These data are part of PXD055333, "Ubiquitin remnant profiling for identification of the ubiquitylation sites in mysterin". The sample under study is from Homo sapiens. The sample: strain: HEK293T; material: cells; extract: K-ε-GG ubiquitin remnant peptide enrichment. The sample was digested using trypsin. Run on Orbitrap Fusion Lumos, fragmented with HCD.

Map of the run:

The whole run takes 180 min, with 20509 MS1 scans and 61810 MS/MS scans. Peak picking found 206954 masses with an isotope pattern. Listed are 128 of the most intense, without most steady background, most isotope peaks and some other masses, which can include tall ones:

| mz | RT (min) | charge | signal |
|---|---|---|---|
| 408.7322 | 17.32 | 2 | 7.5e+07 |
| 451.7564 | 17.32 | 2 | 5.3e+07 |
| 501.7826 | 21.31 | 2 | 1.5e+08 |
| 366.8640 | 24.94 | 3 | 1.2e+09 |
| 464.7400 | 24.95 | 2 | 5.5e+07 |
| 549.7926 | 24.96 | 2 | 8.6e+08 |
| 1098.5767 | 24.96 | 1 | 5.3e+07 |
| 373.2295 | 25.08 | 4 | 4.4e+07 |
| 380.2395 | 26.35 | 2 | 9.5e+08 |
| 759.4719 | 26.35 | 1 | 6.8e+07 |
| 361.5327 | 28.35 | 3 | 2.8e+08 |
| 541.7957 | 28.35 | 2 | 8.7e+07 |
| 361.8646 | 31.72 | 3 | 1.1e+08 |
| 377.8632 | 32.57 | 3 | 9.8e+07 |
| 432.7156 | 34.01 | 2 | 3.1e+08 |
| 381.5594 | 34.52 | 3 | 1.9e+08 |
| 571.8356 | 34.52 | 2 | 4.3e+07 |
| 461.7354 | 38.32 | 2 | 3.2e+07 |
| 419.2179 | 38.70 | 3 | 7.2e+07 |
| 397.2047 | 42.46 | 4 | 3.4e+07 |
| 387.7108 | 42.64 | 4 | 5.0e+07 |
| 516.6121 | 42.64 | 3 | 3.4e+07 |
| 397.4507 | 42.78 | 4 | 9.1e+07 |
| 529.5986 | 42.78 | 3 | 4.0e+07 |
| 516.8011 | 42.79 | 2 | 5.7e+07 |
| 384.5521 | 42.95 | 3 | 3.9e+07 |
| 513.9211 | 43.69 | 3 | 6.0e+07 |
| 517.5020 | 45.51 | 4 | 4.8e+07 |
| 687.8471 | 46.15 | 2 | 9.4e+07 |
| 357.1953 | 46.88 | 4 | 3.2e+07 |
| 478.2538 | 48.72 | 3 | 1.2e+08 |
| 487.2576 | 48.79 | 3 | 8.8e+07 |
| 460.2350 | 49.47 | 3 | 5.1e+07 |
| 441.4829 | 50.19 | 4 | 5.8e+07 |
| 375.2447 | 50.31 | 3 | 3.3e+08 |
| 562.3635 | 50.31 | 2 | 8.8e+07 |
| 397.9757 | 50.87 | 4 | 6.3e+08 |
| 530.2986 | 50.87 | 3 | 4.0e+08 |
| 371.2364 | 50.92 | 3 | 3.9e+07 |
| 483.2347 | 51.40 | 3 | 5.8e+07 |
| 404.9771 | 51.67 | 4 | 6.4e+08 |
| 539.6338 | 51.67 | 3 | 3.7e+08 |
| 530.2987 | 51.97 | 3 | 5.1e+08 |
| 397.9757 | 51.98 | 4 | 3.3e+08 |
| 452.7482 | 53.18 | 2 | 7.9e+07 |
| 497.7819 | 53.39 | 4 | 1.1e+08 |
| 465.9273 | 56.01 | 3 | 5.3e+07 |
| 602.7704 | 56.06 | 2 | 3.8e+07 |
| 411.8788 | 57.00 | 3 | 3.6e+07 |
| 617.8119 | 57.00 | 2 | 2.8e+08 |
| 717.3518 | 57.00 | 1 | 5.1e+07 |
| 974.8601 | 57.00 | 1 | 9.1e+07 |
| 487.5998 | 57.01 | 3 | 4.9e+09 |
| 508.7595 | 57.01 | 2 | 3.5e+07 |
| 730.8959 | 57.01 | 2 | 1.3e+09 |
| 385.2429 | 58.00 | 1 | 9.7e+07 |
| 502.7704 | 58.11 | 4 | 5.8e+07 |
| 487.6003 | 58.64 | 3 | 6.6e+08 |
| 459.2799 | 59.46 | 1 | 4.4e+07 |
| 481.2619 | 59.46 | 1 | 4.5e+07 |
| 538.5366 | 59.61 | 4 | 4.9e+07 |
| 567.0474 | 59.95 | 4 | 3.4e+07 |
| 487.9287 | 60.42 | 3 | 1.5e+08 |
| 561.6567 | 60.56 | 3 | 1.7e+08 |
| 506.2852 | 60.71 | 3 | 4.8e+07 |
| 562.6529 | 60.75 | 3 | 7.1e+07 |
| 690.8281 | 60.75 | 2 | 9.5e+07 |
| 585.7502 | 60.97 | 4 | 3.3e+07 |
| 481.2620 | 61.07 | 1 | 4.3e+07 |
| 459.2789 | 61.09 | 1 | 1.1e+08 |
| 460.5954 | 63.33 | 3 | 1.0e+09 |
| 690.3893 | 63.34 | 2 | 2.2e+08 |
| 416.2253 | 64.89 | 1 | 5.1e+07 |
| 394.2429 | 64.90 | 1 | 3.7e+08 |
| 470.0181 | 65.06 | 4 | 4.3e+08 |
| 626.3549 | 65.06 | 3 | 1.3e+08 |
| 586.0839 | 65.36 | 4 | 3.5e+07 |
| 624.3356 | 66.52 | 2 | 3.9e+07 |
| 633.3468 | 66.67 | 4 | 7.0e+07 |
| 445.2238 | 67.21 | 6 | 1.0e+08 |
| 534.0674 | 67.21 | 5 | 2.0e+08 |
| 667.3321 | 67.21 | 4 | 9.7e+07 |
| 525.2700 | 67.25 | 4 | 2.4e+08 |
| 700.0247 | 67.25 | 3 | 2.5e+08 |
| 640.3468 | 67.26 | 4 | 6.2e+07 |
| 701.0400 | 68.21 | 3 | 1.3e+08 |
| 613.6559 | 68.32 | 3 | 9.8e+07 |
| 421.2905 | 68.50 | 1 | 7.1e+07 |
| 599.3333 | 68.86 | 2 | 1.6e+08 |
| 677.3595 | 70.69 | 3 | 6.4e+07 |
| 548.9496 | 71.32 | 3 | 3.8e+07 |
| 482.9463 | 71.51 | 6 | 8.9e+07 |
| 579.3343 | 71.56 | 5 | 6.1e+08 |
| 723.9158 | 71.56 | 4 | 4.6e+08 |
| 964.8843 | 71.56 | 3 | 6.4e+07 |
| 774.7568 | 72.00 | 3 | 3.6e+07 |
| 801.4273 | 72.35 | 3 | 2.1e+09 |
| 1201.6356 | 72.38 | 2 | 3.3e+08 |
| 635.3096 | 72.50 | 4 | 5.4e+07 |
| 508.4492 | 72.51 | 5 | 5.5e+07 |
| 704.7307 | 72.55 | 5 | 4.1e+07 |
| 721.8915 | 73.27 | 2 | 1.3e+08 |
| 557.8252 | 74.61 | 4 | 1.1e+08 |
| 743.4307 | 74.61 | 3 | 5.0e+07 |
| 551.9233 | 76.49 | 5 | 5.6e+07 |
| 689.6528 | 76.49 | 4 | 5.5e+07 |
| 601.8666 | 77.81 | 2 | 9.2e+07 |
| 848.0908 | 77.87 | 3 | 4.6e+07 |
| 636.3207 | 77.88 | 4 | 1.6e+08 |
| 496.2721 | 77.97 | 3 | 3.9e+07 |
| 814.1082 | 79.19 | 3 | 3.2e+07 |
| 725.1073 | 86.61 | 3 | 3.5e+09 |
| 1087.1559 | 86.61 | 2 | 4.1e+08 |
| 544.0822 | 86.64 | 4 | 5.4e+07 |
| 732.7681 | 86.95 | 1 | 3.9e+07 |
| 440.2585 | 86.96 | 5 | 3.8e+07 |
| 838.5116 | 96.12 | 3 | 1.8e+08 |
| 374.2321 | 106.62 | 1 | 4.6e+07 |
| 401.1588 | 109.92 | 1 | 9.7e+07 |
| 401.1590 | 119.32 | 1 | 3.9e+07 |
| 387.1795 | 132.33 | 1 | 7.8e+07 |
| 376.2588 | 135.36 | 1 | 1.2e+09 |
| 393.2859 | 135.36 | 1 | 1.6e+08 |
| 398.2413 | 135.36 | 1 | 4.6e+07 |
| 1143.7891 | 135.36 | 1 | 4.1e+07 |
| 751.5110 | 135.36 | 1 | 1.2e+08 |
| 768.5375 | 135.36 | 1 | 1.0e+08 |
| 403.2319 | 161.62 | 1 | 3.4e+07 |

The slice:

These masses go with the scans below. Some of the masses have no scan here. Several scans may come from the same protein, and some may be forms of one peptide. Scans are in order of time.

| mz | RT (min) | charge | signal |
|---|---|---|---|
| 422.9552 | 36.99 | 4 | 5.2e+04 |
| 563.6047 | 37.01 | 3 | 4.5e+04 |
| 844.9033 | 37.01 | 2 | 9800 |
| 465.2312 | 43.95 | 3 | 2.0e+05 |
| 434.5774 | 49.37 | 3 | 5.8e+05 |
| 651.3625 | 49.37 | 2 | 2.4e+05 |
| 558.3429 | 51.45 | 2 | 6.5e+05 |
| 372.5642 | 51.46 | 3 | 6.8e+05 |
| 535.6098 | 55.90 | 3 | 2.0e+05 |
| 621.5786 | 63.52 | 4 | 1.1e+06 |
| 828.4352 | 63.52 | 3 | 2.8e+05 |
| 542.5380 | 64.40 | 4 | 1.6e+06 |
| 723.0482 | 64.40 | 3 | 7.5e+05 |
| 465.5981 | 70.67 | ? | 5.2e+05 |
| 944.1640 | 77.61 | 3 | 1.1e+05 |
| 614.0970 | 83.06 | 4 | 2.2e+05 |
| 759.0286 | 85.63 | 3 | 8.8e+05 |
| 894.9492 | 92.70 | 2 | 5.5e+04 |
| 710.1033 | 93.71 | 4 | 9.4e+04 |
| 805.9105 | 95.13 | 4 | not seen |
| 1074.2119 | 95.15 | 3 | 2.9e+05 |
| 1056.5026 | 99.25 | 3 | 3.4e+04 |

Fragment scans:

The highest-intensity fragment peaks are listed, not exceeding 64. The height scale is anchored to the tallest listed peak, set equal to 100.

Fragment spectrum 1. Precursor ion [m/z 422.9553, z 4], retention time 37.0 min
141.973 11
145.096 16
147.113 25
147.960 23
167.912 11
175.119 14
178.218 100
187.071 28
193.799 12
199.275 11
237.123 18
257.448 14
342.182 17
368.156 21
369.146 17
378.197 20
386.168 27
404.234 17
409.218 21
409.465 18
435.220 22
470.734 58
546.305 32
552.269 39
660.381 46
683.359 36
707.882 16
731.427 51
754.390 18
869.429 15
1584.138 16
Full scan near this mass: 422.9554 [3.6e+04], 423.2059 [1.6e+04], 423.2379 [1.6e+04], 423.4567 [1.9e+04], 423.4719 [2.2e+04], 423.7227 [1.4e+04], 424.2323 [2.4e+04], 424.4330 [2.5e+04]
Peptide: QAGEVTYADAHK(gg)ER
Probability: 99%
Explained peaks: 175.119: y1+ | 187.071: int. GE | 342.182: y4++ | 368.156: b4-H2O+ | 369.146: b4-NH3+ | 386.168: b4+ | 435.220: y6++ | 470.734: y7++ | 546.305: y3+ | 552.269: y8++ | 683.359: y4+ | 754.390: y5+ | 869.429: y6+

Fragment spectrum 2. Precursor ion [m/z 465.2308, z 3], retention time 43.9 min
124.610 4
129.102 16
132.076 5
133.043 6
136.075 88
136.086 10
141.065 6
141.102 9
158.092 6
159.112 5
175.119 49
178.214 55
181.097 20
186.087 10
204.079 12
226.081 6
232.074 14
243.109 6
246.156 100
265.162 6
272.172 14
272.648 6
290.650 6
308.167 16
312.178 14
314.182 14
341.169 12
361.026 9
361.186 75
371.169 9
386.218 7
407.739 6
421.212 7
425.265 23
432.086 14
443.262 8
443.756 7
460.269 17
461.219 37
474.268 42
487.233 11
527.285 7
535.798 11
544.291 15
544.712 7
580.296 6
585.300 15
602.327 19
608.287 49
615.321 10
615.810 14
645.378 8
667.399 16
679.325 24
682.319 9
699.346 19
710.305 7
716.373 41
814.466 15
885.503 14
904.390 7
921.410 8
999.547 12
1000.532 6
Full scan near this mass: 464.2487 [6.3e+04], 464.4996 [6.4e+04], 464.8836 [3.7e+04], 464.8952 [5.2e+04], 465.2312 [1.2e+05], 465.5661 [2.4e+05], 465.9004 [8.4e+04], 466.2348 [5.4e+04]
Peptide: YC(cam)ANAFK(gg)LHR
Probability: 99%
Explained peaks: 133.043: Imm-C(cam) | 136.075: Imm-Y | 158.092: y1-NH3+ | 175.119: y1+ | 312.178: y2+ | 407.739: y5++ | 425.265: y3+ | 527.285: y8-NH3++ | 535.798: y8++ | 615.810: y9++ | 667.399: y4+ | 814.466: y5+ | 885.503: y6+ | 999.547: y7+

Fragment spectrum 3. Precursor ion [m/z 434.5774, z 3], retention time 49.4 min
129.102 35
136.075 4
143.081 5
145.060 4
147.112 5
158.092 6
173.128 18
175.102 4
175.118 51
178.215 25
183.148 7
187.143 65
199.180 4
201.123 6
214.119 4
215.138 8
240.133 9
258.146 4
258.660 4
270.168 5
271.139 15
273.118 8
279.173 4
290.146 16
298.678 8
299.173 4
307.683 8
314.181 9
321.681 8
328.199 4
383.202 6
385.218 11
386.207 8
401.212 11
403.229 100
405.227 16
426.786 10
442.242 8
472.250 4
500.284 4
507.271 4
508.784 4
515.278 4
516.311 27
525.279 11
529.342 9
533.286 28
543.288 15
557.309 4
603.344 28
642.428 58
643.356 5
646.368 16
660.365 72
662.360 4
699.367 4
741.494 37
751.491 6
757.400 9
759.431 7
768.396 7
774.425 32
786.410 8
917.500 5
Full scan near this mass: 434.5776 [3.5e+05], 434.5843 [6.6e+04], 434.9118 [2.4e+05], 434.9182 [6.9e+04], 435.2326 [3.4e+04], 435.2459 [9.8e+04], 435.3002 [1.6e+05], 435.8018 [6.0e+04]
Peptide: AAK(gg)GTVGSILDR
Probability: 99%
Explained peaks: 143.081: b2+ | 145.060: int. GS | 158.092: y1-NH3+ | 173.128: int. TV-CO | 175.118: y1+ | 201.123: int. TV | 240.133: int. GTV-H2O | 258.146: int. GTV | 258.660: y4++ | 273.118: y2-NH3+ | 290.146: y2+ | 314.181: int. AK(gg) | 321.681: b6++ | 383.202: int. K(gg)GT-H2O | 385.218: b3+ | 386.207: y3-NH3+ | 401.212: int. K(gg)GT | 403.229: y3+ | 442.242: b4+ | 472.250: int. AK(gg)GT | 500.284: int. K(gg)GTV | 516.311: y4+ | 525.279: b5-H2O+ | 543.288: b5+ | 603.344: y5+ | 660.365: y6+ | 699.367: b7+ | 759.431: y7+ | 768.396: b8-H2O+ | 786.410: b8+ | 917.500: y9+

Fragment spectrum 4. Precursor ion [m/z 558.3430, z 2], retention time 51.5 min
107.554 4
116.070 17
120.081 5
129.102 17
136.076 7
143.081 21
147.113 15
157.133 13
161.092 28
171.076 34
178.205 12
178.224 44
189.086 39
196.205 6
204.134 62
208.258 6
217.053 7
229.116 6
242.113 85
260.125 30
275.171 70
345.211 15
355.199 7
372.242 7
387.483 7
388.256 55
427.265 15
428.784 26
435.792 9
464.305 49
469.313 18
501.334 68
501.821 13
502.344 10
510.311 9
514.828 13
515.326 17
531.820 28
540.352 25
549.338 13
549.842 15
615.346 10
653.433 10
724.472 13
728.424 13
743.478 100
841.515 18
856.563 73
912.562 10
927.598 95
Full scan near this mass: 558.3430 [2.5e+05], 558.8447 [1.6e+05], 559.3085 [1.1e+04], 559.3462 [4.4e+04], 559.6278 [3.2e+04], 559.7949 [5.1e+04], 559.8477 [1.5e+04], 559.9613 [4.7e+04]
Peptide: STALK(gg)ILAGK
Probability: 99%
Explained peaks: 129.102: y1-H2O+ | 147.113: y1+ | 161.092: a2+ | 171.076: b2-H2O+ | 189.086: b2+ | 204.134: y2+ | 242.113: b3-H2O+ | 260.125: b3+ | 275.171: y3+ | 355.199: b4-H2O+ | 372.242: y6++ | 388.256: y4+ | 427.265: int. ALK(gg) | 428.784: y7++ | 464.305: y8++ | 469.313: int. LK(gg)I | 501.334: y5+ | 514.828: y9++ | 540.352: int. ALK(gg)I | 549.338: precursor-H2O++ | 549.842: precursor-H2O++ isotope | 615.346: b5+ | 728.424: b6+ | 743.478: y6+ | 841.515: b7+ | 856.563: y7+ | 927.598: y8+

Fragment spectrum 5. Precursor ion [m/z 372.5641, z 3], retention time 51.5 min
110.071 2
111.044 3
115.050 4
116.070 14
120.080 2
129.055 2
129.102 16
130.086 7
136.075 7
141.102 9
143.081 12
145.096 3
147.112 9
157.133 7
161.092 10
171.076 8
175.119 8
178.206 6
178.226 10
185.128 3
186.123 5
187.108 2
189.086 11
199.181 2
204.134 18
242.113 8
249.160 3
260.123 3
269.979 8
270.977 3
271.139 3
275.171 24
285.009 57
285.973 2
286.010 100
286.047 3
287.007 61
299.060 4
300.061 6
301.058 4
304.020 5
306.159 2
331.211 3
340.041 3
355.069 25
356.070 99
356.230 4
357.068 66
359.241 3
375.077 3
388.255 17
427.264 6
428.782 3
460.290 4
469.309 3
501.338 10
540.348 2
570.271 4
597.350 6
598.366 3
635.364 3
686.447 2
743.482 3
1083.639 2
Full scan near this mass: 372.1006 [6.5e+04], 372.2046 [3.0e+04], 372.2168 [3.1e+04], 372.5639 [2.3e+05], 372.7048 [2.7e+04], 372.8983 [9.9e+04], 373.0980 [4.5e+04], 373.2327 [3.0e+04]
The same neutral mass as scan 4, at another charge and at about the same time. Recurring here: scan 4's b3+, y1+, y2+, y3+, y4+, y5+, y6+ and y7++.
Peptide: STALK(gg)ILAGK
Probability: 99%
Explained peaks: 129.102: y1-H2O+ | 130.086: y1-NH3+ | 147.112: y1+ | 161.092: a2+ | 171.076: b2-H2O+ | 186.123: y2-H2O+ | 187.108: y2-NH3+ | 189.086: b2+ | 204.134: y2+ | 242.113: b3-H2O+ | 260.123: b3+ | 275.171: y3+ | 388.255: y4+ | 428.782: y7++ | 501.338: y5+ | 743.482: y6+

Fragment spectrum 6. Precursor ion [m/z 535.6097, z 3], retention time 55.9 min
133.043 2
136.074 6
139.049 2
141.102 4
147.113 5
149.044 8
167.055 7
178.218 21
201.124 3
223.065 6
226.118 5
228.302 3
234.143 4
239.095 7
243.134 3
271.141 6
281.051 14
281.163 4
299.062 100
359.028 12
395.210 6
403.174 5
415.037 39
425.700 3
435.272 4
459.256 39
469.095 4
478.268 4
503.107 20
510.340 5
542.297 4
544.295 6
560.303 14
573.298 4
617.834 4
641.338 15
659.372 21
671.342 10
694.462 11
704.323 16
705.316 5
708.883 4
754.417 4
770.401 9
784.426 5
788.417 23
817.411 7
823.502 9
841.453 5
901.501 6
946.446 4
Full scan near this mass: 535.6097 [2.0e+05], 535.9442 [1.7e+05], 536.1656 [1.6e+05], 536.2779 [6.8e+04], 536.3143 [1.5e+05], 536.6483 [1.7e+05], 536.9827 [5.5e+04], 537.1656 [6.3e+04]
Peptide: MGK(gg)LC(cam)IEVTPQSK
Probability: 99%
Explained peaks: 133.043: Imm-C(cam) | 147.113: y1+ | 234.143: y2+ | 459.256: y4+ | 542.297: y5-H2O+ | 544.295: b4+ | 560.303: y5+ | 659.372: y6+ | 704.323: b5+ | 708.883: y11++ | 770.401: y7-H2O+ | 788.417: y7+ | 817.411: b6+ | 901.501: y8+ | 946.446: b7+

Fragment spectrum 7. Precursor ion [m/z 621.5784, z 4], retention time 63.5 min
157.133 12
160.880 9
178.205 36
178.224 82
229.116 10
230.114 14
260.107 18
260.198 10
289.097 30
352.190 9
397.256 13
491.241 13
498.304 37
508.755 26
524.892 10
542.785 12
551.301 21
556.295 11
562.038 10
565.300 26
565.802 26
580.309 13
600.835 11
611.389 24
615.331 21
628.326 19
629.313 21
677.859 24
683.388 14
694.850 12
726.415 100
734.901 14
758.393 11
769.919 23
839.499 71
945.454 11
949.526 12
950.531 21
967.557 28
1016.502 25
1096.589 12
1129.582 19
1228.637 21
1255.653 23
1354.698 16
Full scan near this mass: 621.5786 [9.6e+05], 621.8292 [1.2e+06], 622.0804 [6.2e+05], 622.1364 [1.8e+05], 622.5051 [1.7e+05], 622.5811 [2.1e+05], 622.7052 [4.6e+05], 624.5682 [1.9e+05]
Peptide: KDETK(gg)TQAIVC(cam)QQLDLTHLK
Probability: 90%
Other contenders: K(gg)DETKTQAIVC(cam)QQLDLTHLK (confidence 10%)
The doubt is over which residue is modified.
Explained peaks for the first candidate: 230.114: int. TQ | 260.107: int. VC(cam) | 260.198: y2+ | 289.097: int. C(cam)Q | 397.256: y3+ | 498.304: y4+ | 508.755: b8++ | 556.295: y14+++ | 565.300: b9++ | 565.802: b9++ isotope | 611.389: y5+ | 628.326: y10++ | 677.859: y11++ | 694.850: b11++ | 726.415: y6+ | 769.919: y13++ | 839.499: y7+ | 945.454: b7+ | 950.531: y8-NH3+ | 967.557: y8+ | 1016.502: b8+ | 1129.582: b9+ | 1228.637: b10+ | 1255.653: y10+ | 1354.698: y11+

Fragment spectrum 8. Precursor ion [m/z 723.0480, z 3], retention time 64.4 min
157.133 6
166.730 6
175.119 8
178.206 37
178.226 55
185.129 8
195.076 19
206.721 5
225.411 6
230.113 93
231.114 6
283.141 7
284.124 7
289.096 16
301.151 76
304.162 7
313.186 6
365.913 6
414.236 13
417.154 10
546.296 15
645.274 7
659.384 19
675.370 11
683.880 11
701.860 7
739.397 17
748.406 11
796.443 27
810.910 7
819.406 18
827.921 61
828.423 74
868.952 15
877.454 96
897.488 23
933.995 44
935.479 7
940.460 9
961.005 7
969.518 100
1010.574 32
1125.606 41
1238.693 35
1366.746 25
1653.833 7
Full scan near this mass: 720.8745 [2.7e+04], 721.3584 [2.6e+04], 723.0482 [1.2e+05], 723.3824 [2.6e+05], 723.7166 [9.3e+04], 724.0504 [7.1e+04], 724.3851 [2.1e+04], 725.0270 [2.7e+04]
Peptide: TQAIVC(cam)QQLDLTHLK(gg)ER
Probability: 99%
Explained peaks: 157.133: int. AI-CO | 175.119: y1+ | 185.129: int. AI | 230.113: b2+ | 231.114: b2+ isotope | 283.141: b3-H2O+ | 284.124: b3-NH3+ | 289.096: int. C(cam)Q | 301.151: b3+ | 304.162: y2+ | 313.186: int. QAI | 414.236: b4+ | 417.154: int. C(cam)QQ | 546.296: y3+ | 659.384: y4+ | 675.370: y10-NH3++ | 683.880: y10++ | 739.397: y11-NH3++ | 796.443: y5+ | 819.406: y12-NH3++ | 827.921: y12++ | 828.423: y12++ isotope | 877.454: y13++ | 897.488: y6+ | 933.995: y14++ | 961.005: y15-NH3++ | 969.518: y15++ | 1010.574: y7+ | 1125.606: y8+ | 1238.693: y9+ | 1366.746: y10+

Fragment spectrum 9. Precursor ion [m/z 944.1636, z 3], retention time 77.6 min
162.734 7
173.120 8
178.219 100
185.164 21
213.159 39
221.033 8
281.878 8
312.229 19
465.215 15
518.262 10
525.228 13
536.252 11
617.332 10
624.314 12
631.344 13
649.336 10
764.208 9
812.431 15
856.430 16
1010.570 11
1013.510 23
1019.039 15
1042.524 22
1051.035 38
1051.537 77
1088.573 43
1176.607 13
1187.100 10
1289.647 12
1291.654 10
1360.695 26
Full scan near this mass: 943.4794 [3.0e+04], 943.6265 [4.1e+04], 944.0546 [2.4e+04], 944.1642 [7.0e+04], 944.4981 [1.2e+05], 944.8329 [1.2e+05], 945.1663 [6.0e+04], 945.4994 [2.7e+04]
Peptide: VIVFDGVPSK(gg)NTVANSPQTLLAGM(ox)NK
Probability: 90%
Explained peaks: 185.164: a2+ | 213.159: b2+ | 312.229: b3+ | 465.215: y4+ | 536.252: y5+ | 631.344: b6+ | 649.336: y6+ | 1019.039: y19-CH4SO++ | 1042.524: y19-NH3++ | 1051.035: y19++ | 1051.537: y19++ isotope | 1088.573: y10+ | 1289.647: y12+ | 1360.695: y13+

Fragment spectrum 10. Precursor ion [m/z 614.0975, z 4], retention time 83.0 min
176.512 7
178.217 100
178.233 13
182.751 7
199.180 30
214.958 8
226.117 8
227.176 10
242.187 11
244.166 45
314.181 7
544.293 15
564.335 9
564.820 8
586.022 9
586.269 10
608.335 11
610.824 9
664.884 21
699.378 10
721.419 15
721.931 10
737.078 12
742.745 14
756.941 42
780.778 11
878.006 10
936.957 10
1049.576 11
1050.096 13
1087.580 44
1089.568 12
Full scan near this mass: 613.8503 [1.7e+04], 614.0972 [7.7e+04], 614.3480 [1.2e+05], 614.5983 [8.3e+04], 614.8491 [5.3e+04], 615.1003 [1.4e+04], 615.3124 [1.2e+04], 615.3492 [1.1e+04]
Peptide: ILEDDLK(gg)AIIKPQYVDQIPK
Probability: 99%
Explained peaks: 199.180: a2+ | 226.117: int. PQ | 227.176: b2+ | 242.187: int. IK | 244.166: y2+ | 314.181: int. K(gg)A | 544.293: y9++ | 586.269: b5+ | 608.335: y10++ | 664.884: y11++ | 721.419: y12++ | 756.941: y13++ | 780.778: y19+++ | 878.006: y14++ | 1049.576: y17++ | 1087.580: y9+

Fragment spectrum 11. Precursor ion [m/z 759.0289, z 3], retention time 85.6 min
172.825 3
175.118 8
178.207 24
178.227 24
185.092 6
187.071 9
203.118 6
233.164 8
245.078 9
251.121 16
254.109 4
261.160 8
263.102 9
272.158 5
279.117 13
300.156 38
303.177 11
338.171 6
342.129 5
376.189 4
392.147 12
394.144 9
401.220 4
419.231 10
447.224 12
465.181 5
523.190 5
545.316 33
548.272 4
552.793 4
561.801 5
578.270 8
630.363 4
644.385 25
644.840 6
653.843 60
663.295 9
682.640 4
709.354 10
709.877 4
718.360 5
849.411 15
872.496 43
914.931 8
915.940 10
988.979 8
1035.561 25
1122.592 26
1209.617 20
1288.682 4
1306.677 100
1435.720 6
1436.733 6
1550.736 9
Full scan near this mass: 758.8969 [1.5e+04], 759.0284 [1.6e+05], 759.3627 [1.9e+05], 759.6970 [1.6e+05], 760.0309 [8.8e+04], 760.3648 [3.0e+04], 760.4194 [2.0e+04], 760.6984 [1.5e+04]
Peptide: ADIFMFDEPSSYLDVK(gg)QR
Probability: 99%
Explained peaks: 175.118: y1+ | 185.092: int. PS | 187.071: b2+ | 233.164: int. IF-CO | 245.078: int. DE | 251.121: int. FM-CO | 261.160: int. IF | 263.102: int. FD | 272.158: a3+ | 279.117: int. FM | 300.156: b3+ | 303.177: y2+ | 342.129: int. DEP | 376.189: int. DIF | 392.147: int. FDE | 394.144: int. MFD | 419.231: a4+ | 447.224: b4+ | 523.190: int. MFDE | 545.316: y3+ | 548.272: int. PSSYL | 552.793: y8-H2O++ | 561.801: y8++ | 578.270: b5+ | 644.385: y4+ | 644.840: y10-H2O++ | 653.843: y10++ | 663.295: int. PSSYLD | 709.354: y11-H2O++ | 718.360: y11++ | 849.411: y13++ | 872.496: y6+ | 914.931: y14++ | 1035.561: y7+ | 1122.592: y8+ | 1209.617: y9+ | 1306.677: y10+ | 1435.720: y11+ | 1436.733: y11+ isotope | 1550.736: y12+

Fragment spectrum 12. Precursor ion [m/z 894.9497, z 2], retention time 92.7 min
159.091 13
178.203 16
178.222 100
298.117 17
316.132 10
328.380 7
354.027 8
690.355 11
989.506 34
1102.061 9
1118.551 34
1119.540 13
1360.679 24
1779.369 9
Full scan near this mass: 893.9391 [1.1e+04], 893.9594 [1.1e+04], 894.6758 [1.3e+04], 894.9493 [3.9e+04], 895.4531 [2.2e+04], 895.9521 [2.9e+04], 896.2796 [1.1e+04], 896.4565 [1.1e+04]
Peptide: (ac)-SWIK(gg)EGELSLWER
Probability: 90%
Explained peaks: 159.091: Imm-W | 298.117: b2-H2O+ | 316.132: b2+ | 690.355: y5+ | 989.506: y8+ | 1118.551: y9+ | 1360.679: y10+

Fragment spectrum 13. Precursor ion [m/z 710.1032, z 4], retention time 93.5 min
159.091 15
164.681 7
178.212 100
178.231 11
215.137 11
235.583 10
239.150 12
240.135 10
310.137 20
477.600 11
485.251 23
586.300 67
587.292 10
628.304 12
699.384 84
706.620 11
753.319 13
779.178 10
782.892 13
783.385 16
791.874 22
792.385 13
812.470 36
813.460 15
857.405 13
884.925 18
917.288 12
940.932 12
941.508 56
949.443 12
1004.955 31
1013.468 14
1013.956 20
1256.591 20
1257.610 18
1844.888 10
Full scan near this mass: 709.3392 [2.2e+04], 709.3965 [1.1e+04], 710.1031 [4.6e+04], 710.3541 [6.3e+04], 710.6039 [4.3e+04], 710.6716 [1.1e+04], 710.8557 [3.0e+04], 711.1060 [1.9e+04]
Peptide: QKPNLGK(gg)YDDPPDWQEILTYFR
Probability: 85%
Explained peaks: 159.091: Imm-W | 239.150: b2-H2O+ | 240.135: b2-NH3+ | 485.251: y3+ | 586.300: y4+ | 628.304: b10-H2O++ | 699.384: y5+ | 753.319: int. PPDWQE | 782.892: y12++ | 791.874: b13++ | 812.470: y6+ | 884.925: b14++ | 941.508: y7+ | 1004.955: b16-NH3++ | 1013.468: b16++ | 1256.591: b10-NH3+

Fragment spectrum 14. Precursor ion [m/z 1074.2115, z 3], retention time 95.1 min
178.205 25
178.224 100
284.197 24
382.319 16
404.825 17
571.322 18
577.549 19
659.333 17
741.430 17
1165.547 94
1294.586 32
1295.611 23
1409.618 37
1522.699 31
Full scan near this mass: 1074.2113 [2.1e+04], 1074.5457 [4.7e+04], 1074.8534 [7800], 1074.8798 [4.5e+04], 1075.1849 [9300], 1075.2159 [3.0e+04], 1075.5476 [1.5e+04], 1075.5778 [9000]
Peptide: VALALC(cam)LGK(gg)PADVYLIDEPSAYLDSEQR
Probability: 60%
Explained peaks: 284.197: b3+ | 741.430: b7+ | 1165.547: y10+ | 1294.586: y11+ | 1409.618: y12+ | 1522.699: y13+

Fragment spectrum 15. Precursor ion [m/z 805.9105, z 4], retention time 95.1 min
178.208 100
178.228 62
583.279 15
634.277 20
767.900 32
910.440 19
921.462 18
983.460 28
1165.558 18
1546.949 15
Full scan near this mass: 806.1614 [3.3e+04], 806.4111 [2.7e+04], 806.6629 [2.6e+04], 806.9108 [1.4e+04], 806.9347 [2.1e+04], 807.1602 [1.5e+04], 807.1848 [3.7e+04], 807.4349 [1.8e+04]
Peptide: VALALC(cam)LGK(gg)PADVYLIDEPSAYLDSEQR
Probability: 60%
Explained peaks: 583.279: y10++ | 634.277: y5+ | 910.440: y7+ | 1165.558: y10+

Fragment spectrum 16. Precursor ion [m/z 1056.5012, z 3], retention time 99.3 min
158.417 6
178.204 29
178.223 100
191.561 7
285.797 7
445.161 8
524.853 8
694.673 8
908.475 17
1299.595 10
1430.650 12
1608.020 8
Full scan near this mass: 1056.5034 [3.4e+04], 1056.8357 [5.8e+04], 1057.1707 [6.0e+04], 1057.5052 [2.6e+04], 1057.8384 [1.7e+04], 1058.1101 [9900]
Peptide: FAC(cam)AVVC(cam)IQK(gg)ADIFMFDEPSSYLDVK
Probability: 60%
Explained peaks: 908.475: y8+ | 1299.595: y11+ | 1430.650: y12+

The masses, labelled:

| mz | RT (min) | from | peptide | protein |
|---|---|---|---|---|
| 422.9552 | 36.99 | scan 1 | QAGEVTYADAHK(gg)ER | SRSF6 |
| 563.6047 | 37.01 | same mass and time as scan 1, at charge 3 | QAGEVTYADAHK(gg)ER | SRSF6 |
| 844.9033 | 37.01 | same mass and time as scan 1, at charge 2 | QAGEVTYADAHK(gg)ER | SRSF6 |
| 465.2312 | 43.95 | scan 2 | YC(cam)ANAFK(gg)LHR | ABCE1 |
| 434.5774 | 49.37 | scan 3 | AAK(gg)GTVGSILDR | ABCE1 |
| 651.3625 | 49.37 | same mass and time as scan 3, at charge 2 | AAK(gg)GTVGSILDR | ABCE1 |
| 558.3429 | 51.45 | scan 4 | STALK(gg)ILAGK | ABCE1 |
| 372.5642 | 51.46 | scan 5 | STALK(gg)ILAGK | ABCE1 |
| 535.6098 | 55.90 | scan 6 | MGK(gg)LC(cam)IEVTPQSK | ABCE1 |
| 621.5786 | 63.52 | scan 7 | KDETK(gg)TQAIVC(cam)QQLDLTHLK (site uncertain) | ABCE1 |
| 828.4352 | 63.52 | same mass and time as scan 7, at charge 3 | KDETK(gg)TQAIVC(cam)QQLDLTHLK (site uncertain) | ABCE1 |
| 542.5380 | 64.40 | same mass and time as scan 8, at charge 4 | TQAIVC(cam)QQLDLTHLK(gg)ER | ABCE1 |
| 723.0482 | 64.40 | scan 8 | TQAIVC(cam)QQLDLTHLK(gg)ER | ABCE1 |
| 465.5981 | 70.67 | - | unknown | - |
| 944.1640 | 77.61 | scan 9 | VIVFDGVPSK(gg)NTVANSPQTLLAGM(ox)NK | ABCE1 |
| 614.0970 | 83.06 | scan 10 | ILEDDLK(gg)AIIKPQYVDQIPK | ABCE1 |
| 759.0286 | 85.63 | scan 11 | ADIFMFDEPSSYLDVK(gg)QR | ABCE1 |
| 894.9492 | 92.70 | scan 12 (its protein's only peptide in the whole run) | (ac)-SWIK(gg)EGELSLWER | DHDDS (rests on one peptide) |
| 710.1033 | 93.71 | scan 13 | QKPNLGK(gg)YDDPPDWQEILTYFR | ABCE1 |
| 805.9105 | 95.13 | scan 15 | VALALC(cam)LGK(gg)PADVYLIDEPSAYLDSEQR (uncertain) | ABCE1, if the peptide is right |
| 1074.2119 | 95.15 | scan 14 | VALALC(cam)LGK(gg)PADVYLIDEPSAYLDSEQR (uncertain) | ABCE1, if the peptide is right |
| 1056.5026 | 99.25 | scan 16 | FAC(cam)AVVC(cam)IQK(gg)ADIFMFDEPSSYLDVK (uncertain) | ABCE1, if the peptide is right |

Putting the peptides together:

- Scans 2, 3, 4, 5, 6, 7, 8, 9, 10, 11 and 13: 10 peptides of ATP-binding cassette sub-family E member 1 (ABCE1, P61221). These scans cover residues 34-46, 87-96, 117-148, 159-212, 235-252 and 532-557 of its 599 residues. Scans 14, 15 and 16 may belong here too.